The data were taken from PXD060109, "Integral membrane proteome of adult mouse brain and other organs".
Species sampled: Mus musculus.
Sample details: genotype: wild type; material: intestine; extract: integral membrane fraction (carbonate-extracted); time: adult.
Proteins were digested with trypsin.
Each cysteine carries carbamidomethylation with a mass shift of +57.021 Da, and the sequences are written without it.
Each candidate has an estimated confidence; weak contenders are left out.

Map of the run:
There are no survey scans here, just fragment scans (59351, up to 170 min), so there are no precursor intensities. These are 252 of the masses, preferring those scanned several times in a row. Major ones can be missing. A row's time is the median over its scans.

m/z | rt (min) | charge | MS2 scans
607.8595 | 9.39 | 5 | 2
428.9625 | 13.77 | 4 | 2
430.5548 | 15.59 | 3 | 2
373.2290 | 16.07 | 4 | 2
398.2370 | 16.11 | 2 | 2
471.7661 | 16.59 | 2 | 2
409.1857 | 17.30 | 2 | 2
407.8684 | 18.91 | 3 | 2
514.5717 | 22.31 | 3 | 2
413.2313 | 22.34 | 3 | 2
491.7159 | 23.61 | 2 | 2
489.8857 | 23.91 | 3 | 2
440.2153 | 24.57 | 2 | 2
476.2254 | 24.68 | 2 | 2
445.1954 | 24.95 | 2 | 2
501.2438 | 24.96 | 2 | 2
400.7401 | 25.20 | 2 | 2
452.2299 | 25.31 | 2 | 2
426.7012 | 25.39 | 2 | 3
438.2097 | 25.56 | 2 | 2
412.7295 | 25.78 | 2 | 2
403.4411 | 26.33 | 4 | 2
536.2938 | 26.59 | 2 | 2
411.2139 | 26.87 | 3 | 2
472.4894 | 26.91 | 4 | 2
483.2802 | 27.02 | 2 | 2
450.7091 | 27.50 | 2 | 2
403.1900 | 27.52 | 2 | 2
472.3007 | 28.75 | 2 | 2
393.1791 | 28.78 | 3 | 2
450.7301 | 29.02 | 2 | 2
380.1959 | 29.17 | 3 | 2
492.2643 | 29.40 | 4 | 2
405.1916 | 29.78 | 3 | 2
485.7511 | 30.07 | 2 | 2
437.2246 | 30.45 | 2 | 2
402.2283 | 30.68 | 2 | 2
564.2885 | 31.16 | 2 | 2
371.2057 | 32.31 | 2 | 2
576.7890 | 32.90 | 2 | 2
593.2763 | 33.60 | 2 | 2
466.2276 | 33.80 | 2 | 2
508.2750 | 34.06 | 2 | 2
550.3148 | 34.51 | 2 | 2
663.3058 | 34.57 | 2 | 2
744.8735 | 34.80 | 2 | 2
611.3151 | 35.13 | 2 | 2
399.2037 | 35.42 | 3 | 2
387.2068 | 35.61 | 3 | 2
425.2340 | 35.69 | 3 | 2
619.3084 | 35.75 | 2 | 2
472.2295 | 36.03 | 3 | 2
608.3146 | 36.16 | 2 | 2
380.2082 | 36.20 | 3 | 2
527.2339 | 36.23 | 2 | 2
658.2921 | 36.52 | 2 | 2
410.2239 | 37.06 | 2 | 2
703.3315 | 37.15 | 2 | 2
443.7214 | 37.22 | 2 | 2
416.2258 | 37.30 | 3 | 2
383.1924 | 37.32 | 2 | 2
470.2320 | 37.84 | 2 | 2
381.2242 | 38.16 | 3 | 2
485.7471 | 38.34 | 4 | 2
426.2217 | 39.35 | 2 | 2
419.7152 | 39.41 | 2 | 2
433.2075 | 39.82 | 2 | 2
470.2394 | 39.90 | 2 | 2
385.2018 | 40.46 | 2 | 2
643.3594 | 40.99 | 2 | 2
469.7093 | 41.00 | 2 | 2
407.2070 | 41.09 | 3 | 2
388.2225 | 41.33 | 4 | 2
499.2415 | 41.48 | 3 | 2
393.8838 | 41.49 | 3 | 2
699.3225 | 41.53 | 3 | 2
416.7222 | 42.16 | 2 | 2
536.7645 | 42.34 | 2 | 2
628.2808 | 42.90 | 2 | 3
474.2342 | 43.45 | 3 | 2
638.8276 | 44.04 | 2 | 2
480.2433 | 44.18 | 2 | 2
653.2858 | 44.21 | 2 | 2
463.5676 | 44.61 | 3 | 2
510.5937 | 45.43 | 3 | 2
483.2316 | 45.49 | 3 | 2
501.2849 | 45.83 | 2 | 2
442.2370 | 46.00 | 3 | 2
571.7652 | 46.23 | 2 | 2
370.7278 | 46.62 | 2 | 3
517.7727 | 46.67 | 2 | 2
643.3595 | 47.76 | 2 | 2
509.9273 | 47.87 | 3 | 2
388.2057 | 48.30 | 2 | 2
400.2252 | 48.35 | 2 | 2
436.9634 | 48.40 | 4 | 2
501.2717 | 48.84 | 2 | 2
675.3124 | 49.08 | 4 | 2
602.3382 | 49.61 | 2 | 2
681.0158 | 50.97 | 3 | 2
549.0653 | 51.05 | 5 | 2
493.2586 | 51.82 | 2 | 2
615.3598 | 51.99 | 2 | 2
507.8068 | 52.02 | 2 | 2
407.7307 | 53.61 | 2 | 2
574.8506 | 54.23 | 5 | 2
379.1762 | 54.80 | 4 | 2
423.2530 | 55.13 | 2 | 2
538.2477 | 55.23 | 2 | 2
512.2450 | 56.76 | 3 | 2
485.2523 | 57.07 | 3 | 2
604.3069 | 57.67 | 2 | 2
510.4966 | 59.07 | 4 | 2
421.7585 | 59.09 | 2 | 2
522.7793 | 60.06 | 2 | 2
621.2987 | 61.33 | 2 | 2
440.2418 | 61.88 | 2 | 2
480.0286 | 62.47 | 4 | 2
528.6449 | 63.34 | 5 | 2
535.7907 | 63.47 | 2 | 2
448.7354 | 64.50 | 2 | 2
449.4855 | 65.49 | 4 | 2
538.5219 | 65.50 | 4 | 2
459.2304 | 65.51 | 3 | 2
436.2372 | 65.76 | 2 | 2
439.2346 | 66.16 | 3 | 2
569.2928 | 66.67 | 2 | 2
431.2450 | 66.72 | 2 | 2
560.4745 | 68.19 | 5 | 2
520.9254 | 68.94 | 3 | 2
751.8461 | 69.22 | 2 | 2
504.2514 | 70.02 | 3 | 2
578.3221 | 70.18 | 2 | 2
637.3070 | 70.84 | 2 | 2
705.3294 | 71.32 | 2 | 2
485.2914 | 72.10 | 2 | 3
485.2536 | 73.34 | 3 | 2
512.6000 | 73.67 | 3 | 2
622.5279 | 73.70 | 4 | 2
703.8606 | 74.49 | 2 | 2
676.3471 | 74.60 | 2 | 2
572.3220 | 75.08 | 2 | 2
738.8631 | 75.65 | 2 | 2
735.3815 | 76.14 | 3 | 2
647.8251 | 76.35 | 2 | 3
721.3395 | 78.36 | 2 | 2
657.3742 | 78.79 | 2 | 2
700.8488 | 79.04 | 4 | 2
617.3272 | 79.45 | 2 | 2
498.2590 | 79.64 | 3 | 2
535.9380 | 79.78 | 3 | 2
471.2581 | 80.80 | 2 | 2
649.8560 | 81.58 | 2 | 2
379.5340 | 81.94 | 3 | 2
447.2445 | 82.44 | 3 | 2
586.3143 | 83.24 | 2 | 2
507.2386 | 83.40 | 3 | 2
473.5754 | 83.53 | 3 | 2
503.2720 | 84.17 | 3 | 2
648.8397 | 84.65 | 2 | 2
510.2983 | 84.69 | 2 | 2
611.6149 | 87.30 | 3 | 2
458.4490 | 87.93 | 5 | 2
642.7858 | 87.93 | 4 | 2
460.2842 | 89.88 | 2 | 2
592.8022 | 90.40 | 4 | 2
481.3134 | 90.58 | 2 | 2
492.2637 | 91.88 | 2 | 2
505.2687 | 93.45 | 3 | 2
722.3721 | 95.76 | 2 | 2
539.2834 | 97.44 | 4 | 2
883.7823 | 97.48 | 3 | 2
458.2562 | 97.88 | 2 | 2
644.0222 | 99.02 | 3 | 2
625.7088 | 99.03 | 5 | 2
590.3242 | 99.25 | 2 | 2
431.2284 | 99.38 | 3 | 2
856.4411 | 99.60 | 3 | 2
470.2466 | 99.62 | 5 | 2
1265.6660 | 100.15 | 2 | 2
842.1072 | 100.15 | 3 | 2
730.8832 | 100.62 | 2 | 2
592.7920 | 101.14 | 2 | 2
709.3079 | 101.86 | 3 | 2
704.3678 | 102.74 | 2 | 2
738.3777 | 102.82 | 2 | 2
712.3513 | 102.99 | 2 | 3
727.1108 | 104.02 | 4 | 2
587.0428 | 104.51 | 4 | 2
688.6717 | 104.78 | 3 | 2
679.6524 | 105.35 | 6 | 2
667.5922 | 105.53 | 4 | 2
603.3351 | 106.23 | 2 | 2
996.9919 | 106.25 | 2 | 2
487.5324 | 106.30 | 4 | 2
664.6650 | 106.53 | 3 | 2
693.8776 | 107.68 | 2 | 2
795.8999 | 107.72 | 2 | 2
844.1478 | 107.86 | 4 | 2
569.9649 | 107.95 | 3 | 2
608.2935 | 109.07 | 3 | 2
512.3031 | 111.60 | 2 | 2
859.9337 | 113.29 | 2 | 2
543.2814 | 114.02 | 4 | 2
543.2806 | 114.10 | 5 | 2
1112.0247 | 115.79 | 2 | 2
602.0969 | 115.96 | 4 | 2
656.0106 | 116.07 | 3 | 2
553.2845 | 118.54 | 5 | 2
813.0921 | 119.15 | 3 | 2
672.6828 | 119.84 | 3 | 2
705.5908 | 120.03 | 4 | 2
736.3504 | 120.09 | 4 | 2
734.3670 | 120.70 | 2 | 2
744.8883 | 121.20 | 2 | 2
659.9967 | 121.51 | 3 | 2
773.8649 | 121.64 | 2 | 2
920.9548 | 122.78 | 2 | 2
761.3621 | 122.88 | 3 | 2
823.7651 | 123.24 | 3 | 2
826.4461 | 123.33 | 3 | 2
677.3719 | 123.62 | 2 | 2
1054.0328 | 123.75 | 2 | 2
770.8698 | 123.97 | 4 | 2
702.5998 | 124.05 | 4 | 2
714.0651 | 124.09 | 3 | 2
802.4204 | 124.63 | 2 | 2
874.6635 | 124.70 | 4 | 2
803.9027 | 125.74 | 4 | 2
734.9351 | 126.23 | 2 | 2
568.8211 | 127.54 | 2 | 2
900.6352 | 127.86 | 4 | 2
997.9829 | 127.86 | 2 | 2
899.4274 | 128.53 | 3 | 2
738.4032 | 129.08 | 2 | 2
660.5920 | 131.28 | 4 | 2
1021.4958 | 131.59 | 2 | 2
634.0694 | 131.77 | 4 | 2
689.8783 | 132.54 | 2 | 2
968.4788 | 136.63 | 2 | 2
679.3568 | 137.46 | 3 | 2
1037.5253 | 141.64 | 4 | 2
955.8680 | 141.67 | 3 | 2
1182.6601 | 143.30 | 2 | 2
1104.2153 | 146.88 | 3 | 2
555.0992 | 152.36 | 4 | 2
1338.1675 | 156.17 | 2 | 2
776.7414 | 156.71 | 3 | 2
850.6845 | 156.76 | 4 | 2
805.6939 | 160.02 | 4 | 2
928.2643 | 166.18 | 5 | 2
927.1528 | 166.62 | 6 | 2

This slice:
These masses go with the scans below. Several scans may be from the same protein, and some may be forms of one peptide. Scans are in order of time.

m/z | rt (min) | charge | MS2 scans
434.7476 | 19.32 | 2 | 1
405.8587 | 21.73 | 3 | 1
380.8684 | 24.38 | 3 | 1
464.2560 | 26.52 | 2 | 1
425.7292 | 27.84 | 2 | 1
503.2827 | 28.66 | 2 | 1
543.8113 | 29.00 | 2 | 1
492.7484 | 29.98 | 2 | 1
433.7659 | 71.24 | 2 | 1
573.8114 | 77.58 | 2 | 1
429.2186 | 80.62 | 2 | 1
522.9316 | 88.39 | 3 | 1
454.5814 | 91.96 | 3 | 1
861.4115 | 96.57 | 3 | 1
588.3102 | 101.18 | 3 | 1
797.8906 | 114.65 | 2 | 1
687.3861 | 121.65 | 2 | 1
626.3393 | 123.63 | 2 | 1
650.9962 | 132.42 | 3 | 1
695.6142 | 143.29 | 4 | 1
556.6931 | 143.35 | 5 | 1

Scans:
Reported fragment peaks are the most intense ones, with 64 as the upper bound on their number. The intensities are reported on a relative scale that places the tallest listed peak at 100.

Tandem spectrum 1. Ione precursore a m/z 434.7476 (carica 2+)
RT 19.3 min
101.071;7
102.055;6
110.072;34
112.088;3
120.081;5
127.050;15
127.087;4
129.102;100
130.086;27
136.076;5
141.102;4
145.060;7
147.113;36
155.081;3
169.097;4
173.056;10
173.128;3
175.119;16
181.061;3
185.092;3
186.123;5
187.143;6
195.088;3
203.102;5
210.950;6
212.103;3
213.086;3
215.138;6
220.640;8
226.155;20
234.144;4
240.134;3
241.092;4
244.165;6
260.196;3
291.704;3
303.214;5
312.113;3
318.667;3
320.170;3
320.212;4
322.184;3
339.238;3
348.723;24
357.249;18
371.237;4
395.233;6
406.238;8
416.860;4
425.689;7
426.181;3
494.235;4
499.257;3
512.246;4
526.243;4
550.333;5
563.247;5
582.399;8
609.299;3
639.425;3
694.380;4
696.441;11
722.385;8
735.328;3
Peak assignments:
y1+	147.11
y2+	260.20
y3+	357.25
y5+	582.40
y5++	291.70
y6+	639.43
y6++	320.21
y7+	696.44
y7++	348.72
y8++	406.24
b2+	173.06
b6+	512.25
b7+	609.30
b8+	722.39
y1-H2O+	129.10
y1-NH3+	130.09
y3-H2O+	339.24
b6-H2O+	494.24
a2+	145.06
internal-GGP	212.10
Possible peptides: {"GDGGPKPLK": "almost certain"}

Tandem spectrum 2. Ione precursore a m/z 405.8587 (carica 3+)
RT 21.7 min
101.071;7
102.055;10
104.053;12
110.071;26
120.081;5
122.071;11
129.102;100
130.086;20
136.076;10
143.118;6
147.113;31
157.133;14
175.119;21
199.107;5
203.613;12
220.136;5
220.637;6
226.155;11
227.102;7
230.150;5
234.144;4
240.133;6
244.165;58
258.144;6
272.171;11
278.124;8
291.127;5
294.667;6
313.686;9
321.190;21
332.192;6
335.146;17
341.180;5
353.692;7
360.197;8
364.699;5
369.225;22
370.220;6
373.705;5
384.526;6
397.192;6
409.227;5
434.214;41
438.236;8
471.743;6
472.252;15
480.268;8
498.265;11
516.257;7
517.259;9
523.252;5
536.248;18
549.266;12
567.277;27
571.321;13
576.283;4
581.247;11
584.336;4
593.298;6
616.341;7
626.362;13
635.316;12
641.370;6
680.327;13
Peak assignments: none
Possible peptides: not identified

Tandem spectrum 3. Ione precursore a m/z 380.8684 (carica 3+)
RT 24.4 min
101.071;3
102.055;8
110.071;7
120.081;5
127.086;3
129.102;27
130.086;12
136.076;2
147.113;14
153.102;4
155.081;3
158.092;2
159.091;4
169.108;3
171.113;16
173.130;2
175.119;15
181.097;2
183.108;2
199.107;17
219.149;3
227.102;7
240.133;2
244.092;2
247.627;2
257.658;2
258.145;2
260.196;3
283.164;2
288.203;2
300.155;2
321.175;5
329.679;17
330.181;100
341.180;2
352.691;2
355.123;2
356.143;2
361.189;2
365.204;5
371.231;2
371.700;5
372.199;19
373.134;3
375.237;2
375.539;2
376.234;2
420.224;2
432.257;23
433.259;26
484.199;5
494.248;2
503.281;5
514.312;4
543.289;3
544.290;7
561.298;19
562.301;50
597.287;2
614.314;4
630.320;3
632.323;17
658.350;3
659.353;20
Peak assignments:
y1+	147.11
y3+	420.22
b3+	365.20
b3++	183.11
b4+	494.25
b4++	247.63
b6++	361.19
y1-H2O+	129.10
y1-NH3+	130.09
y5-NH3+	630.32
immonium Q	101.07
immonium E	102.06
immonium H	110.07
immonium W	159.09
Possible peptides: {"RAHEVQSWK": "highly likely"}

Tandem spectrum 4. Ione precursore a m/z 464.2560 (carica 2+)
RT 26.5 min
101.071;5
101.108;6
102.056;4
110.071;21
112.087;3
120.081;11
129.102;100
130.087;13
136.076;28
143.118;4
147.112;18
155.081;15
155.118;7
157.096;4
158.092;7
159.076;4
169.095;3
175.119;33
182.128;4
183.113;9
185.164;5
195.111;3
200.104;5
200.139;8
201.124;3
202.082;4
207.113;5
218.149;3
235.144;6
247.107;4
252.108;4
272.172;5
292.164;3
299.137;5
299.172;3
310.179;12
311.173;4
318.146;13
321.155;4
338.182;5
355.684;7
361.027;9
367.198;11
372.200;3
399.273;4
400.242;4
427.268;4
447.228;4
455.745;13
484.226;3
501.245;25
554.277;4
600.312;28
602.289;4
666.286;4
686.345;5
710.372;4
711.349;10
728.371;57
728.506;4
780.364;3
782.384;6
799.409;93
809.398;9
Peak assignments:
y1+	175.12
y2+	338.18
y3+	501.25
y4+	600.31
y5+	728.37
y6+	799.41
b2+	200.14
b4+	427.27
y1-NH3+	158.09
y2-NH3+	321.16
y5-NH3+	711.35
y6-NH3+	782.38
b2-H2O+	182.13
b2-NH3+	183.11
b3-NH3+	311.17
a1+	101.11
a4+	399.27
p-NH3++	455.75
internal-AQ	200.10
internal-AQV	299.17
immonium Q	101.07
immonium R-NH3	112.09
immonium Y	136.08
Possible peptides: {"KAQVYYR": "almost certain"}

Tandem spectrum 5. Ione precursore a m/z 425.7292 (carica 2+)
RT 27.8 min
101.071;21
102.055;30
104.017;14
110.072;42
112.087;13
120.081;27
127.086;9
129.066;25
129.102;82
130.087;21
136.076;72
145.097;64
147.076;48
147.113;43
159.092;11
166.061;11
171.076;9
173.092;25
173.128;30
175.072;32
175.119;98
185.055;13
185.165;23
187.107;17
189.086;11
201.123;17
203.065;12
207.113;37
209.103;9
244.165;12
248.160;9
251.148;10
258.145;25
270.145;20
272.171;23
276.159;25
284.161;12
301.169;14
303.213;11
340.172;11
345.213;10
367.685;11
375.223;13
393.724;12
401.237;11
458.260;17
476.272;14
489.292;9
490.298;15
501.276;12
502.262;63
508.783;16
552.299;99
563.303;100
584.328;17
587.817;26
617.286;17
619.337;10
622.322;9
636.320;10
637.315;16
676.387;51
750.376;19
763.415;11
Peak assignments:
y1+	147.11
y2+	276.16
y3+	375.22
y4+	476.27
y5+	563.30
y6+	676.39
y7+	763.42
b2+	175.07
y1-H2O+	129.10
y1-NH3+	130.09
y2-H2O+	258.15
y4-H2O+	458.26
b3-H2O+	270.15
a2+	147.08
internal-ISTV	401.24
immonium E	102.06
Possible peptides: {"SSISTVEK": "almost certain"}

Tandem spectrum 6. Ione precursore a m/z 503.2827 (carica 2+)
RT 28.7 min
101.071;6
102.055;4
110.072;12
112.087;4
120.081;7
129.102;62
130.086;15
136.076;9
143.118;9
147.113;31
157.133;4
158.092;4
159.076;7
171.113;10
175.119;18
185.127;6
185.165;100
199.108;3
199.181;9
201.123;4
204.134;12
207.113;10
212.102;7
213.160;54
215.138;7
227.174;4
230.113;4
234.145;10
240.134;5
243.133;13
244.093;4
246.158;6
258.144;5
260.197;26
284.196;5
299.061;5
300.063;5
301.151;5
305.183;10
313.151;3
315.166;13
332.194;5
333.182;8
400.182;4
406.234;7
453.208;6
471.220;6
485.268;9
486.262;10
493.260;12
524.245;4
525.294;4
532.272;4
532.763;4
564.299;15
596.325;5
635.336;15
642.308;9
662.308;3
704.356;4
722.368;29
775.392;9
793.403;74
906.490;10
Peak assignments:
y1+	147.11
y2+	234.15
y3+	305.18
y4+	406.23
y5+	493.26
y6+	564.30
y7+	635.34
y8+	722.37
y9+	793.40
y10+	906.49
b2+	213.16
b3+	284.20
y1-H2O+	129.10
y1-NH3+	130.09
y8-H2O+	704.36
y9-H2O+	775.39
a2+	185.17
internal-LA-CO	157.13
internal-AS	159.08
internal-LA	185.13
internal-ASA-H2O	212.10
internal-ASA	230.11
internal-ASAA	301.15
Possible peptides: {"VLASAASTASK": "almost certain"}

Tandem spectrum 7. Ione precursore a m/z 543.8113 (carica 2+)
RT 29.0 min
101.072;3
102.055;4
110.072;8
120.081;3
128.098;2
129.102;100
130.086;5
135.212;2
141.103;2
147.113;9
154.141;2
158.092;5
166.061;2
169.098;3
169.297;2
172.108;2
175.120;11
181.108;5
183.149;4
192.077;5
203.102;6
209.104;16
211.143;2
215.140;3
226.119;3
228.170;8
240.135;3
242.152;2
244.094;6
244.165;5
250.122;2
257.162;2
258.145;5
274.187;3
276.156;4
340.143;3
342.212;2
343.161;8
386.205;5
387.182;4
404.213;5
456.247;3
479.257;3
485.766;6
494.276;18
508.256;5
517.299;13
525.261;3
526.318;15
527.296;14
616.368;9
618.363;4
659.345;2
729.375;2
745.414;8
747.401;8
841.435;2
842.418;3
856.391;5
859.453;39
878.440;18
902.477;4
Peak assignments:
y1+	147.11
y2+	276.16
y3+	404.21
y4+	517.30
y5+	616.37
y6+	745.41
y7+	859.45
y8++	494.28
b2+	228.17
b3+	342.21
y1-H2O+	129.10
y1-NH3+	130.09
y2-H2O+	258.15
y3-H2O+	386.21
y7-H2O+	841.44
y7-NH3+	842.42
y8-NH3++	485.77
b2-NH3+	211.14
internal-NEV	343.16
internal-NEVL	456.25
immonium Q	101.07
immonium E	102.06
Possible peptides: {"VKNEVLQEK": "almost certain"}

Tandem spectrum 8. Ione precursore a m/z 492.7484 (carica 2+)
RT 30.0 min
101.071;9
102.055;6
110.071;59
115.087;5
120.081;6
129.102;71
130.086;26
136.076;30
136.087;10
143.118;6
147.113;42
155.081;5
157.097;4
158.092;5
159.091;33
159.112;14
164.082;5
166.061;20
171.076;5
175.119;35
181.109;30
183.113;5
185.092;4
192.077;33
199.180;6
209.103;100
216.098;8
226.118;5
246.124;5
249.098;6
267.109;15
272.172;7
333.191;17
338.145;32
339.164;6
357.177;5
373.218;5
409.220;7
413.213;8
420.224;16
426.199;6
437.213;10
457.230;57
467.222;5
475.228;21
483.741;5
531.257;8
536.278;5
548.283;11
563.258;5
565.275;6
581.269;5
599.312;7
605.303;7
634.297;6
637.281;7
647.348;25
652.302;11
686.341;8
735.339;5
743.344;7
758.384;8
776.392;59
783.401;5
Against scan 3, the neutral mass is about 156.10 Da lighter. Recurring here: that scan's y1+ and y3+. Moved by the same mass: scan 3's b3+ to 209.10 (b2+ here), b4+ to 338.15 (b3+ here).
Peak assignments:
y1+	147.11
y2+	333.19
y3+	420.22
y4+	548.28
y5+	647.35
y6+	776.39
y7++	457.23
b2+	209.10
b3+	338.15
b4+	437.21
b5+	565.28
b6+	652.30
y1-H2O+	129.10
y1-NH3+	130.09
y4-NH3+	531.26
y6-H2O+	758.38
b6-H2O+	634.30
a2+	181.11
a4+	409.22
p-H2O++	483.74
internal-QS	216.10
internal-HE-H2O	249.10
internal-HE	267.11
internal-EVQ-H2O	339.16
internal-EVQ	357.18
immonium Q	101.07
immonium E	102.06
immonium H	110.07
immonium W	159.09
Possible peptides: {"AHEVQSWK": "almost certain"}

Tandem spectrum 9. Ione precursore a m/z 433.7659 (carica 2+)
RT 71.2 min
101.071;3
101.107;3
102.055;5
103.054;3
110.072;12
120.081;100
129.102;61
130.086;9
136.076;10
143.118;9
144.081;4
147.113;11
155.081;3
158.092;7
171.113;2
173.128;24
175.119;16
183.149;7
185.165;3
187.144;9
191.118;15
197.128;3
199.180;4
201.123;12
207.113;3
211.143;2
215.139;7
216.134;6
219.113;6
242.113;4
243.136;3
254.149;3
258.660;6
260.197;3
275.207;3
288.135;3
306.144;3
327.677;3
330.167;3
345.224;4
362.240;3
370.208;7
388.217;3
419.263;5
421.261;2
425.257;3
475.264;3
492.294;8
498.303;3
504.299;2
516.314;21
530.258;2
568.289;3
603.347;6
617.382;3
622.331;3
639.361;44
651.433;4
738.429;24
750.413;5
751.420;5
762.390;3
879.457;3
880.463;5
Peak assignments:
y1+	175.12
y3+	345.22
y4+	492.29
y5+	639.36
y6+	738.43
y1-NH3+	158.09
y4-NH3+	475.26
y5-NH3+	622.33
b2-NH3+	211.14
b4-H2O+	504.30
a1+	101.11
immonium F	120.08
Possible peptides: {"KVFFGIR": "almost certain"}

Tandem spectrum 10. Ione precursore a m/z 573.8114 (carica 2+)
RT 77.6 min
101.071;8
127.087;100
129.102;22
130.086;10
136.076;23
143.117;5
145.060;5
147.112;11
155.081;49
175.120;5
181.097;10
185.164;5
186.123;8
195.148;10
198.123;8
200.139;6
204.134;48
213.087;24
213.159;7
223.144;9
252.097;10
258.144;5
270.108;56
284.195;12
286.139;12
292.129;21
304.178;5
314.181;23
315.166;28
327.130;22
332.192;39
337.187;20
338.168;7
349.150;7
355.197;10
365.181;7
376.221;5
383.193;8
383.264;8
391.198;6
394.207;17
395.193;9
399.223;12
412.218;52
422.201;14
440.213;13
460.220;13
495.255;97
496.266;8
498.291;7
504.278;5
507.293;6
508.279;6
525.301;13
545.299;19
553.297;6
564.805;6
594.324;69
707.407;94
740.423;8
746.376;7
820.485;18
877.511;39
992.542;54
Peak assignments: none
Possible peptides: unknown

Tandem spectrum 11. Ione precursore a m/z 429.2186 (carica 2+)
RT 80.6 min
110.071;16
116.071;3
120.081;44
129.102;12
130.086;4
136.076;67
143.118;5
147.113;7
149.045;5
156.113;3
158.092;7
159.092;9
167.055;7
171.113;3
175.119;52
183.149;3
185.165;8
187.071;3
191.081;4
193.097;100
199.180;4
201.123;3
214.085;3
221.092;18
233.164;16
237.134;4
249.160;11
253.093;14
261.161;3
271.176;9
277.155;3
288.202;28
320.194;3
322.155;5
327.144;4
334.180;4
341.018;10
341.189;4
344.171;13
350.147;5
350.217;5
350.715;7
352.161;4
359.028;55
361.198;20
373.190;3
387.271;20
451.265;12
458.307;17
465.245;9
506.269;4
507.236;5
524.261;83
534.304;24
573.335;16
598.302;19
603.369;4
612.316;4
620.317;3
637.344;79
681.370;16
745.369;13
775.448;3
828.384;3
Peak assignments:
y1+	175.12
y2+	322.16
b3+	352.16
b4+	465.25
y1-NH3+	158.09
immonium H	110.07
Possible peptides: {"DVHIAM[Oxidation]R": "highly likely"}
Apparently also in the isolation window: LVHDFTDAVIR (3+, m/z 429.24): y2+ 288.20, b3+ 350.22, y3+ 387.27, y4+ 458.31, y5+ 573.34, b5+ 612.32, b7+ 828.38

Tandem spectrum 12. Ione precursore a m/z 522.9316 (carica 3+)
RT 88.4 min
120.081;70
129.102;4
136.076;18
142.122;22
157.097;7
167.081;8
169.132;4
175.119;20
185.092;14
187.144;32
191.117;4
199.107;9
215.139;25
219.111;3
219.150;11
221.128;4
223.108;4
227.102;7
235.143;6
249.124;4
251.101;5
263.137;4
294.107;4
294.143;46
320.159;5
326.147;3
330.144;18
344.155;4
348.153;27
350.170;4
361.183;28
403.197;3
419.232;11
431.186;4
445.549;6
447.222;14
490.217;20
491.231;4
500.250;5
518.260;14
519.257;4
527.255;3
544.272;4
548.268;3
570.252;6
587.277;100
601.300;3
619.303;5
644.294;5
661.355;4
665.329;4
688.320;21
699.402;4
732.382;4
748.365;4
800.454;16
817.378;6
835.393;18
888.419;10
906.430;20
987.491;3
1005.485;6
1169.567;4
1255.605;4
Peak assignments:
y1+	175.12
y3+	361.18
y5+	587.28
y5++	294.14
y6+	688.32
y7+	835.39
y8+	906.43
y11+	1255.61
b2+	215.14
b6+	661.36
y3-NH3+	344.16
y5-NH3+	570.25
y7-H2O+	817.38
y8-H2O+	888.42
y9-H2O+	987.49
b5-H2O+	544.27
a2+	187.14
internal-PS-CO	157.10
internal-PS-H2O	167.08
internal-PS	185.09
internal-AF-CO	191.12
internal-TP	199.11
internal-AF	219.11
internal-FT-CO	221.13
internal-SY-CO	223.11
internal-PE	227.10
internal-YV-CO	235.14
internal-FT	249.12
internal-SY	251.10
internal-YV	263.14
internal-AFT	320.16
internal-PSY-H2O	330.14
internal-PSY	348.15
internal-SYV	350.17
internal-PSYV	447.22
internal-PSYVA	518.26
internal-PSYVAF	665.33
immonium F	120.08
immonium Y	136.08
Possible peptides: {"ITPSYVAFTPEGER": "almost certain"}

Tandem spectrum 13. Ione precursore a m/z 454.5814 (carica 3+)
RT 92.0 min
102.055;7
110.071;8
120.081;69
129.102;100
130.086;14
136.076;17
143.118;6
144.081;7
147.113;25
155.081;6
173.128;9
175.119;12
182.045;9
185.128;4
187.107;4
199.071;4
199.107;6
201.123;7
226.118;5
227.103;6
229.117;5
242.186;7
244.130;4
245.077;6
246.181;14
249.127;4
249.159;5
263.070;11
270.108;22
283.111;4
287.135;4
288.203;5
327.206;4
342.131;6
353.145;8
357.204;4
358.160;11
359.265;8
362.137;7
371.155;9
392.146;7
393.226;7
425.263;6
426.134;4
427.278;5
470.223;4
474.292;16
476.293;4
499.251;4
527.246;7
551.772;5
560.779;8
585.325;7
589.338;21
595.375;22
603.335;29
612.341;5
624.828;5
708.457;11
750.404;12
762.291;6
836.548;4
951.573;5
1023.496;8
Peak assignments:
y1+	147.11
y2+	246.18
y3+	359.27
y4+	474.29
y5+	603.34
y6+	750.40
y9+	1023.50
y10++	560.78
y11++	624.83
b2+	242.19
b6+	612.34
y1-H2O+	129.10
y1-NH3+	130.09
y5-H2O+	585.33
y10-H2O++	551.77
internal-PGD	270.11
internal-EDL	358.16
internal-PGDT	371.16
internal-FED	392.15
immonium E	102.06
immonium F	120.08
Possible peptides: {"LKPGDTFEDLVK": "almost certain"}
Apparently also in the isolation window: VDM[Oxidation]YLPEDKIGLHLR (4+, m/z 454.49): y1+ 175.12, y2+ 288.20, b3+ 362.14, y3+ 425.26, y7+ 836.55, y8+ 951.57

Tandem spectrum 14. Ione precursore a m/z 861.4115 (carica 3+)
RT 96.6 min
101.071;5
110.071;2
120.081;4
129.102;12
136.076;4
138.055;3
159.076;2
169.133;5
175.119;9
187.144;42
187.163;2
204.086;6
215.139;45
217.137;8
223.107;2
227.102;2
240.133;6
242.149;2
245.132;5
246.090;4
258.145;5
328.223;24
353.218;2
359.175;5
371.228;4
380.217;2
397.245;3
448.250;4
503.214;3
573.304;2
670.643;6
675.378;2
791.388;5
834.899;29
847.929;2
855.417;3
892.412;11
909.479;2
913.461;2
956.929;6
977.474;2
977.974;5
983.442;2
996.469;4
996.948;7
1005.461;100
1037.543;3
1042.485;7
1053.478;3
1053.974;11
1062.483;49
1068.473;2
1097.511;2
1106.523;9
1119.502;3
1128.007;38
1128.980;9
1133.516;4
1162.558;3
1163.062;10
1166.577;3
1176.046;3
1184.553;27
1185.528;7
Peak assignments:
y1+	175.12
y4+	448.25
y6+	675.38
y8+	909.48
y9+	1037.54
y10+	1166.58
y14++	791.39
y15++	834.90
y16++	892.41
y17++	956.93
y18++	1005.46
y19++	1062.48
y20++	1128.01
y21++	1184.55
b2+	215.14
b3+	328.22
b5+	573.30
y18-NH3++	996.95
y19-H2O++	1053.48
y19-NH3++	1053.97
y20-NH3++	1119.50
b9-H2O+	983.44
a2+	187.14
internal-LM-CO	217.14
internal-PE	227.10
internal-LM	245.13
internal-MN	246.09
internal-LMN	359.18
immonium Q	101.07
immonium F	120.08
Possible peptides: {"TLLMNPEDSGSRDEQSFNIATTR": "almost certain"}

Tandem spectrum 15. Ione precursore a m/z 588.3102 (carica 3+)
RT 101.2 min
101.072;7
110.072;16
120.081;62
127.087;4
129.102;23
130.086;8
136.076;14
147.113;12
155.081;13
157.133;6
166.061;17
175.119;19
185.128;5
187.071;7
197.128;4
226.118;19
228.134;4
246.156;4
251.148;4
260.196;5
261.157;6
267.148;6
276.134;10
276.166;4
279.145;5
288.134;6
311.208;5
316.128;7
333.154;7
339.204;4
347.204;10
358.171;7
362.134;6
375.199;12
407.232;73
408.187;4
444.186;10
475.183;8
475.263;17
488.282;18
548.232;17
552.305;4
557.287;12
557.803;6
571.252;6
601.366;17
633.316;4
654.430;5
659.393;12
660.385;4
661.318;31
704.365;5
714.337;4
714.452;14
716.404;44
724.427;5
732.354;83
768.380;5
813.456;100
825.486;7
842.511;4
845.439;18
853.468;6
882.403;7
Peak assignments: none
Possible peptides: unknown
A peptide near this m/z would explain some peaks: EGFQLLLNNK (2+, m/z 588.32): y1+ 147.11, b2+ 187.07, y2+ 261.16, y3+ 375.20, y4+ 488.28, y5+ 601.37, y6+ 714.45, y7+ 842.51

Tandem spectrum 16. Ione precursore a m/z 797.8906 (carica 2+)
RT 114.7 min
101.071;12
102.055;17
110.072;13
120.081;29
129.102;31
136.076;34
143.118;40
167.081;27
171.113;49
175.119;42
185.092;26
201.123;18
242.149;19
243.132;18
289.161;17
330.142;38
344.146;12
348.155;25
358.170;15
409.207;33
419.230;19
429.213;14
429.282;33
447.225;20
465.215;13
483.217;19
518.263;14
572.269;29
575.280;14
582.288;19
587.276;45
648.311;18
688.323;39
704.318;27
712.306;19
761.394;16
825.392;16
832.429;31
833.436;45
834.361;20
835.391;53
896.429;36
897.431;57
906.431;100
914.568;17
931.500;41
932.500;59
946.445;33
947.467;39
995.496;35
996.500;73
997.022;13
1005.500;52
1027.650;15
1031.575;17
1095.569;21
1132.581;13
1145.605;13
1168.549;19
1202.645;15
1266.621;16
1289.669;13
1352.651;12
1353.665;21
Compared with scan 12, this peptide measures about 27.99 Da heavier. Recurring here: scan 12's y1+, y5+, y6+, y7+ and y8+. Moved by the same mass: that scan's b2+ to 243.13.
Peak assignments:
y1+	175.12
y5+	587.28
y6+	688.32
y7+	835.39
y8+	906.43
y9+	1005.50
y10+	1168.55
y12+	1352.65
b2+	243.13
b4-H2O+	409.21
b5-H2O+	572.27
internal-PSY-H2O	330.14
internal-PSY	348.16
internal-VAFT	419.23
internal-PSYV	447.23
immonium E	102.06
immonium F	120.08
immonium Y	136.08
Possible peptides: {"[Formyl]-ITPSYVAFTPEGER": "more likely than not", "IT[Formyl]PSYVAFTPEGER": "less likely"}

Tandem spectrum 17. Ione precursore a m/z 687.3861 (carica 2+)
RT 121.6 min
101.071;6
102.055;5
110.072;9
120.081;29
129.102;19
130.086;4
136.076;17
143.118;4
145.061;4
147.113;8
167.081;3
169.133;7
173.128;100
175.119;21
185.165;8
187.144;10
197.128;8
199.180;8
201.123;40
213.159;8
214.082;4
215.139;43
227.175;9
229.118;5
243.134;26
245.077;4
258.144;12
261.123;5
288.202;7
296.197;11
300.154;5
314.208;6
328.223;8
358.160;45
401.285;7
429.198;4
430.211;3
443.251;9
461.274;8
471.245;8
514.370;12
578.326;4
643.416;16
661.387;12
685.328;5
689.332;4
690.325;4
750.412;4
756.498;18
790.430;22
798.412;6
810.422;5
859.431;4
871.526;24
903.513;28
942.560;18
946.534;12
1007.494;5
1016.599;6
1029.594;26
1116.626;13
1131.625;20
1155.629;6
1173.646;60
Peak assignments:
y1+	175.12
y2+	288.20
y3+	401.29
y4+	514.37
y5+	643.42
y6+	756.50
y7+	871.53
y8+	942.56
y9+	1029.59
y10+	1116.63
y11+	1173.65
b2+	201.12
b3+	258.14
y11-H2O+	1155.63
y11-H2O++	578.33
a2+	173.13
internal-GS	145.06
internal-LL-CO	199.18
internal-LE-CO	215.14
internal-LL	227.18
internal-DL	229.12
internal-LE	243.13
internal-ADL	300.15
internal-DLE	358.16
internal-ADLE	429.20
internal-DLEL	471.25
immonium E	102.06
Possible peptides: {"SLGSSADLELLLR": "almost certain"}

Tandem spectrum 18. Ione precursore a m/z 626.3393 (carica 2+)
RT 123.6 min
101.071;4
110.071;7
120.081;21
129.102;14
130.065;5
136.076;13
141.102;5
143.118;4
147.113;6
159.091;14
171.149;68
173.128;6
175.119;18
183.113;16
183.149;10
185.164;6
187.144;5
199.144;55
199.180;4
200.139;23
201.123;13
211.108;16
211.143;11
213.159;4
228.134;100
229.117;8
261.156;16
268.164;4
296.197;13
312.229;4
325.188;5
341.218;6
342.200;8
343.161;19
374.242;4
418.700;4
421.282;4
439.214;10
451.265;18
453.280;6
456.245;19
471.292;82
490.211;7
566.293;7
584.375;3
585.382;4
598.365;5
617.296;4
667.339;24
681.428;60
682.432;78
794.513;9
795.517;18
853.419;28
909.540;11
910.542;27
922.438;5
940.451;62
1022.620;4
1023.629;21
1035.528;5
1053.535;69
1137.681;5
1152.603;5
Peak assignments:
y1+	175.12
y3+	451.27
y4+	566.29
y5+	667.34
y6+	853.42
y7+	940.45
y8+	1053.54
y9+	1152.60
b2+	199.14
b3+	312.23
y6-NH3++	418.70
y7-H2O+	922.44
y8-H2O+	1035.53
a2+	171.15
immonium Y	136.08
immonium W	159.09
Possible peptides: {"VVLSWTDYLR": "almost certain"}
Apparently also in the isolation window: INIDIPLPLGGK (2+, m/z 625.38): y1+ 147.11, b2+ 228.13, y3+ 261.16, b3+ 341.22, y4+ 374.24, b4+ 456.25, y5+ 471.29, y6+ 584.38, y7+ 681.43, y8+ 794.51, y9+ 909.54, y10+ 1022.62

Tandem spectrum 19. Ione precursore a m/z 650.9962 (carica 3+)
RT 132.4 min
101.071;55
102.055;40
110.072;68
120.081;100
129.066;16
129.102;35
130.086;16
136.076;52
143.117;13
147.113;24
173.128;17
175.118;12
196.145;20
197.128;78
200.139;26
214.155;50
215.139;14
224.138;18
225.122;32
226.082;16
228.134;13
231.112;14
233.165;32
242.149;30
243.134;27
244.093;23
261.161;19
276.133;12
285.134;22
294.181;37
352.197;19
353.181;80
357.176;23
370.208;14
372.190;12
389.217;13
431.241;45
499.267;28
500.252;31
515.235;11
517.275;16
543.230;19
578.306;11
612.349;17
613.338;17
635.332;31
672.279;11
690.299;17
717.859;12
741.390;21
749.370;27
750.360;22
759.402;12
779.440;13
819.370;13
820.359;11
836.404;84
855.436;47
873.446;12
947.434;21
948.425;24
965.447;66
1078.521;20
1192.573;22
Peak assignments:
y1+	147.11
y2+	294.18
y3+	431.24
y4+	578.31
y5+	635.33
y6+	749.37
y7+	836.40
y8+	965.45
y9+	1078.52
y10+	1192.57
y12++	717.86
b2+	242.15
b3+	370.21
b4+	517.28
b6+	759.40
b7+	873.45
y1-H2O+	129.10
y1-NH3+	130.09
y7-NH3+	819.37
y8-H2O+	947.43
y8-NH3+	948.43
b2-H2O+	224.14
b2-NH3+	225.12
b3-H2O+	352.20
b3-NH3+	353.18
b4-H2O+	499.27
b4-NH3+	500.25
b5-H2O+	612.35
b5-NH3+	613.34
b6-H2O+	741.39
b7-H2O+	855.44
a1+	101.07
a2+	214.16
internal-NL-CO	200.14
internal-LE-CO	215.14
internal-EN-H2O	226.08
internal-NL	228.13
internal-FL-CO	233.17
internal-LE	243.13
internal-EN	244.09
internal-FL	261.16
internal-QF	276.13
internal-FH	285.13
internal-LEN	357.18
internal-LQF	389.22
immonium E	102.06
immonium H	110.07
immonium F	120.08
Possible peptides: {"QLQFLENLESNGFHFK": "almost certain"}

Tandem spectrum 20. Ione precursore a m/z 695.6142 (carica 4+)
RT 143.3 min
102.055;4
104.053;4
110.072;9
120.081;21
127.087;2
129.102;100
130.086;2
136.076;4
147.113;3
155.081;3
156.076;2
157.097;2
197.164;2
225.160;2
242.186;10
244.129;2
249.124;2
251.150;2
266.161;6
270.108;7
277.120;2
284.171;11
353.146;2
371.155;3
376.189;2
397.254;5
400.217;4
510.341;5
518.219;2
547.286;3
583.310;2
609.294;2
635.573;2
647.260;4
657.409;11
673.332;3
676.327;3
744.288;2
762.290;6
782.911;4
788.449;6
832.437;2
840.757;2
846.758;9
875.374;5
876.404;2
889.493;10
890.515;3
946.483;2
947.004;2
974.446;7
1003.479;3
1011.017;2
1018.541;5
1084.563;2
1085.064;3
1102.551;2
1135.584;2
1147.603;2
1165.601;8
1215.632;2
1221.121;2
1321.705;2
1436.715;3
Peak assignments:
y1+	147.11
y2+	284.17
y3+	397.25
y4+	510.34
y5+	657.41
y6+	788.45
y7+	889.49
y8+	1018.54
y9+	1165.60
y9++	583.31
y11+	1321.71
y12+	1436.72
y13++	782.91
y14++	832.44
y17++	1011.02
y18++	1084.56
y21++	1221.12
y22+++	846.76
b2+	242.19
b9+	1003.48
b11+	1215.63
y1-H2O+	129.10
y1-NH3+	130.09
y2-H2O+	266.16
y9-H2O+	1147.60
b2-NH3+	225.16
internal-PG-CO	127.09
internal-PG	155.08
internal-GV	157.10
internal-KD	244.13
internal-TF	249.12
internal-LH	251.15
internal-PGD	270.11
internal-FE	277.12
internal-PGDT	371.16
internal-VFE	376.19
internal-VKDG	400.22
immonium E	102.06
immonium M	104.05
immonium H	110.07
immonium F	120.08
y18++ isotope	1085.06
Possible peptides: {"LKPGDTFEDLVKDGVFETMFLLHK": "almost certain"}

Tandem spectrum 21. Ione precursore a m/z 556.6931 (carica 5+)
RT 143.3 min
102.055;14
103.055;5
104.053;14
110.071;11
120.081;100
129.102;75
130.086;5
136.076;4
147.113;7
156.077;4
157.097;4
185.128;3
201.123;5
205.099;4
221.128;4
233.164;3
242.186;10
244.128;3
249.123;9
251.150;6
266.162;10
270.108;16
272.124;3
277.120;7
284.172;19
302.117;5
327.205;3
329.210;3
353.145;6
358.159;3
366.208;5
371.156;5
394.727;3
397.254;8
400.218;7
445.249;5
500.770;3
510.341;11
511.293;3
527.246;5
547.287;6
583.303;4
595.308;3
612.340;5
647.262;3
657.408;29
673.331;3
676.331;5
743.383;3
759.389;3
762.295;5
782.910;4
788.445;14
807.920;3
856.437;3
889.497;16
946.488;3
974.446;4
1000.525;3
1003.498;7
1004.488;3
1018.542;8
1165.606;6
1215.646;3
Same neutral mass as scan 20, at another charge and at about the same time. Shared peaks include that scan's y4+, y5+, y6+, y7+, y8+, y9+, y9++ and y13++.
Peak assignments:
y1+	147.11
y2+	284.17
y3+	397.25
y4+	510.34
y5+	657.41
y5++	329.21
y6+	788.45
y6++	394.73
y7+	889.50
y7++	445.25
y8+	1018.54
y9+	1165.61
y9++	583.30
y13++	782.91
y16++	946.49
b2+	242.19
b5+	511.29
b6+	612.34
b7+	759.39
b11+	1215.65
b15++	807.92
y1-H2O+	129.10
y1-NH3+	130.09
y2-H2O+	266.16
y8-H2O+	1000.53
y8-H2O++	500.77
b6-NH3+	595.31
internal-GV	157.10
internal-TF-CO	221.13
internal-KD	244.13
internal-TF	249.12
internal-LH	251.15
internal-PGD	270.11
internal-DGV	272.12
internal-FE	277.12
internal-EDL	358.16
internal-PGDT	371.16
internal-VKDG	400.22
internal-PGDTFE	647.26
immonium E	102.06
immonium M	104.05
immonium H	110.07
immonium F	120.08
Possible peptides: {"LKPGDTFEDLVKDGVFETMFLLHK": "almost certain"}

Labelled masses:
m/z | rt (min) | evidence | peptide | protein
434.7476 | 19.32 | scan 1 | GDGGPKPLK | Slc35c2
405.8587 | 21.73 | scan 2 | unlabelled | -
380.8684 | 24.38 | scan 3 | RAHEVQSWK | Ano9
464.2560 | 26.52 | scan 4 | KAQVYYR | Ece1
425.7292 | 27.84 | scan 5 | SSISTVEK | Slco2b1
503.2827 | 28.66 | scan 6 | VLASAASTASK | Slco2b1
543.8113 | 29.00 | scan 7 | VKNEVLQEK | Ano9
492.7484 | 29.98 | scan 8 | AHEVQSWK | Ano9
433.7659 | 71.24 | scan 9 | KVFFGIR | Ano9
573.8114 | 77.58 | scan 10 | unlabelled | -
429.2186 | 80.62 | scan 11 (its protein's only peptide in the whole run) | DVHIAM[Oxidation]R | Or8b39 (rests on one peptide)
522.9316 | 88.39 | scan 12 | ITPSYVAFTPEGER | Hspa5
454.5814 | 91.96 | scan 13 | LKPGDTFEDLVK | Ano9
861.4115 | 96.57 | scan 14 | TLLMNPEDSGSRDEQSFNIATTR | Ano9
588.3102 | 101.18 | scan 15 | unlabelled | -
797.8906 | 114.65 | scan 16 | [Formyl]-ITPSYVAFTPEGER (site uncertain) | Hspa5
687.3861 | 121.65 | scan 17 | SLGSSADLELLLR | Slc35c2
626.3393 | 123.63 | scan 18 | VVLSWTDYLR | Slc35c2
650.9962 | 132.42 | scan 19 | QLQFLENLESNGFHFK | Ano9
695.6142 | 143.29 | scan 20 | LKPGDTFEDLVKDGVFETMFLLHK | Ano9
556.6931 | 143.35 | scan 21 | LKPGDTFEDLVKDGVFETMFLLHK | Ano9

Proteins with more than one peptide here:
- Scans 1, 17 and 18: 3 peptides of Solute carrier family 35 member C2 (Slc35c2, Q8VCX2). These scans cover residues 76-85 and 323-344 of its 364 residues.
- Scans 3, 7, 8, 9, 13, 14, 19, 20 and 21: 8 peptides of Anoctamin-9 (Ano9, P86044). These scans cover residues 54-69, 76-82, 93-115, 127-150, 284-292 and 722-730 of its 747 residues.
- Scans 5 and 6: 2 peptides of Solute carrier organic anion transporter family member 2B1 (Slco2b1, Q8BXB6). These scans cover residues 63-70 and 306-316 of its 683 residues.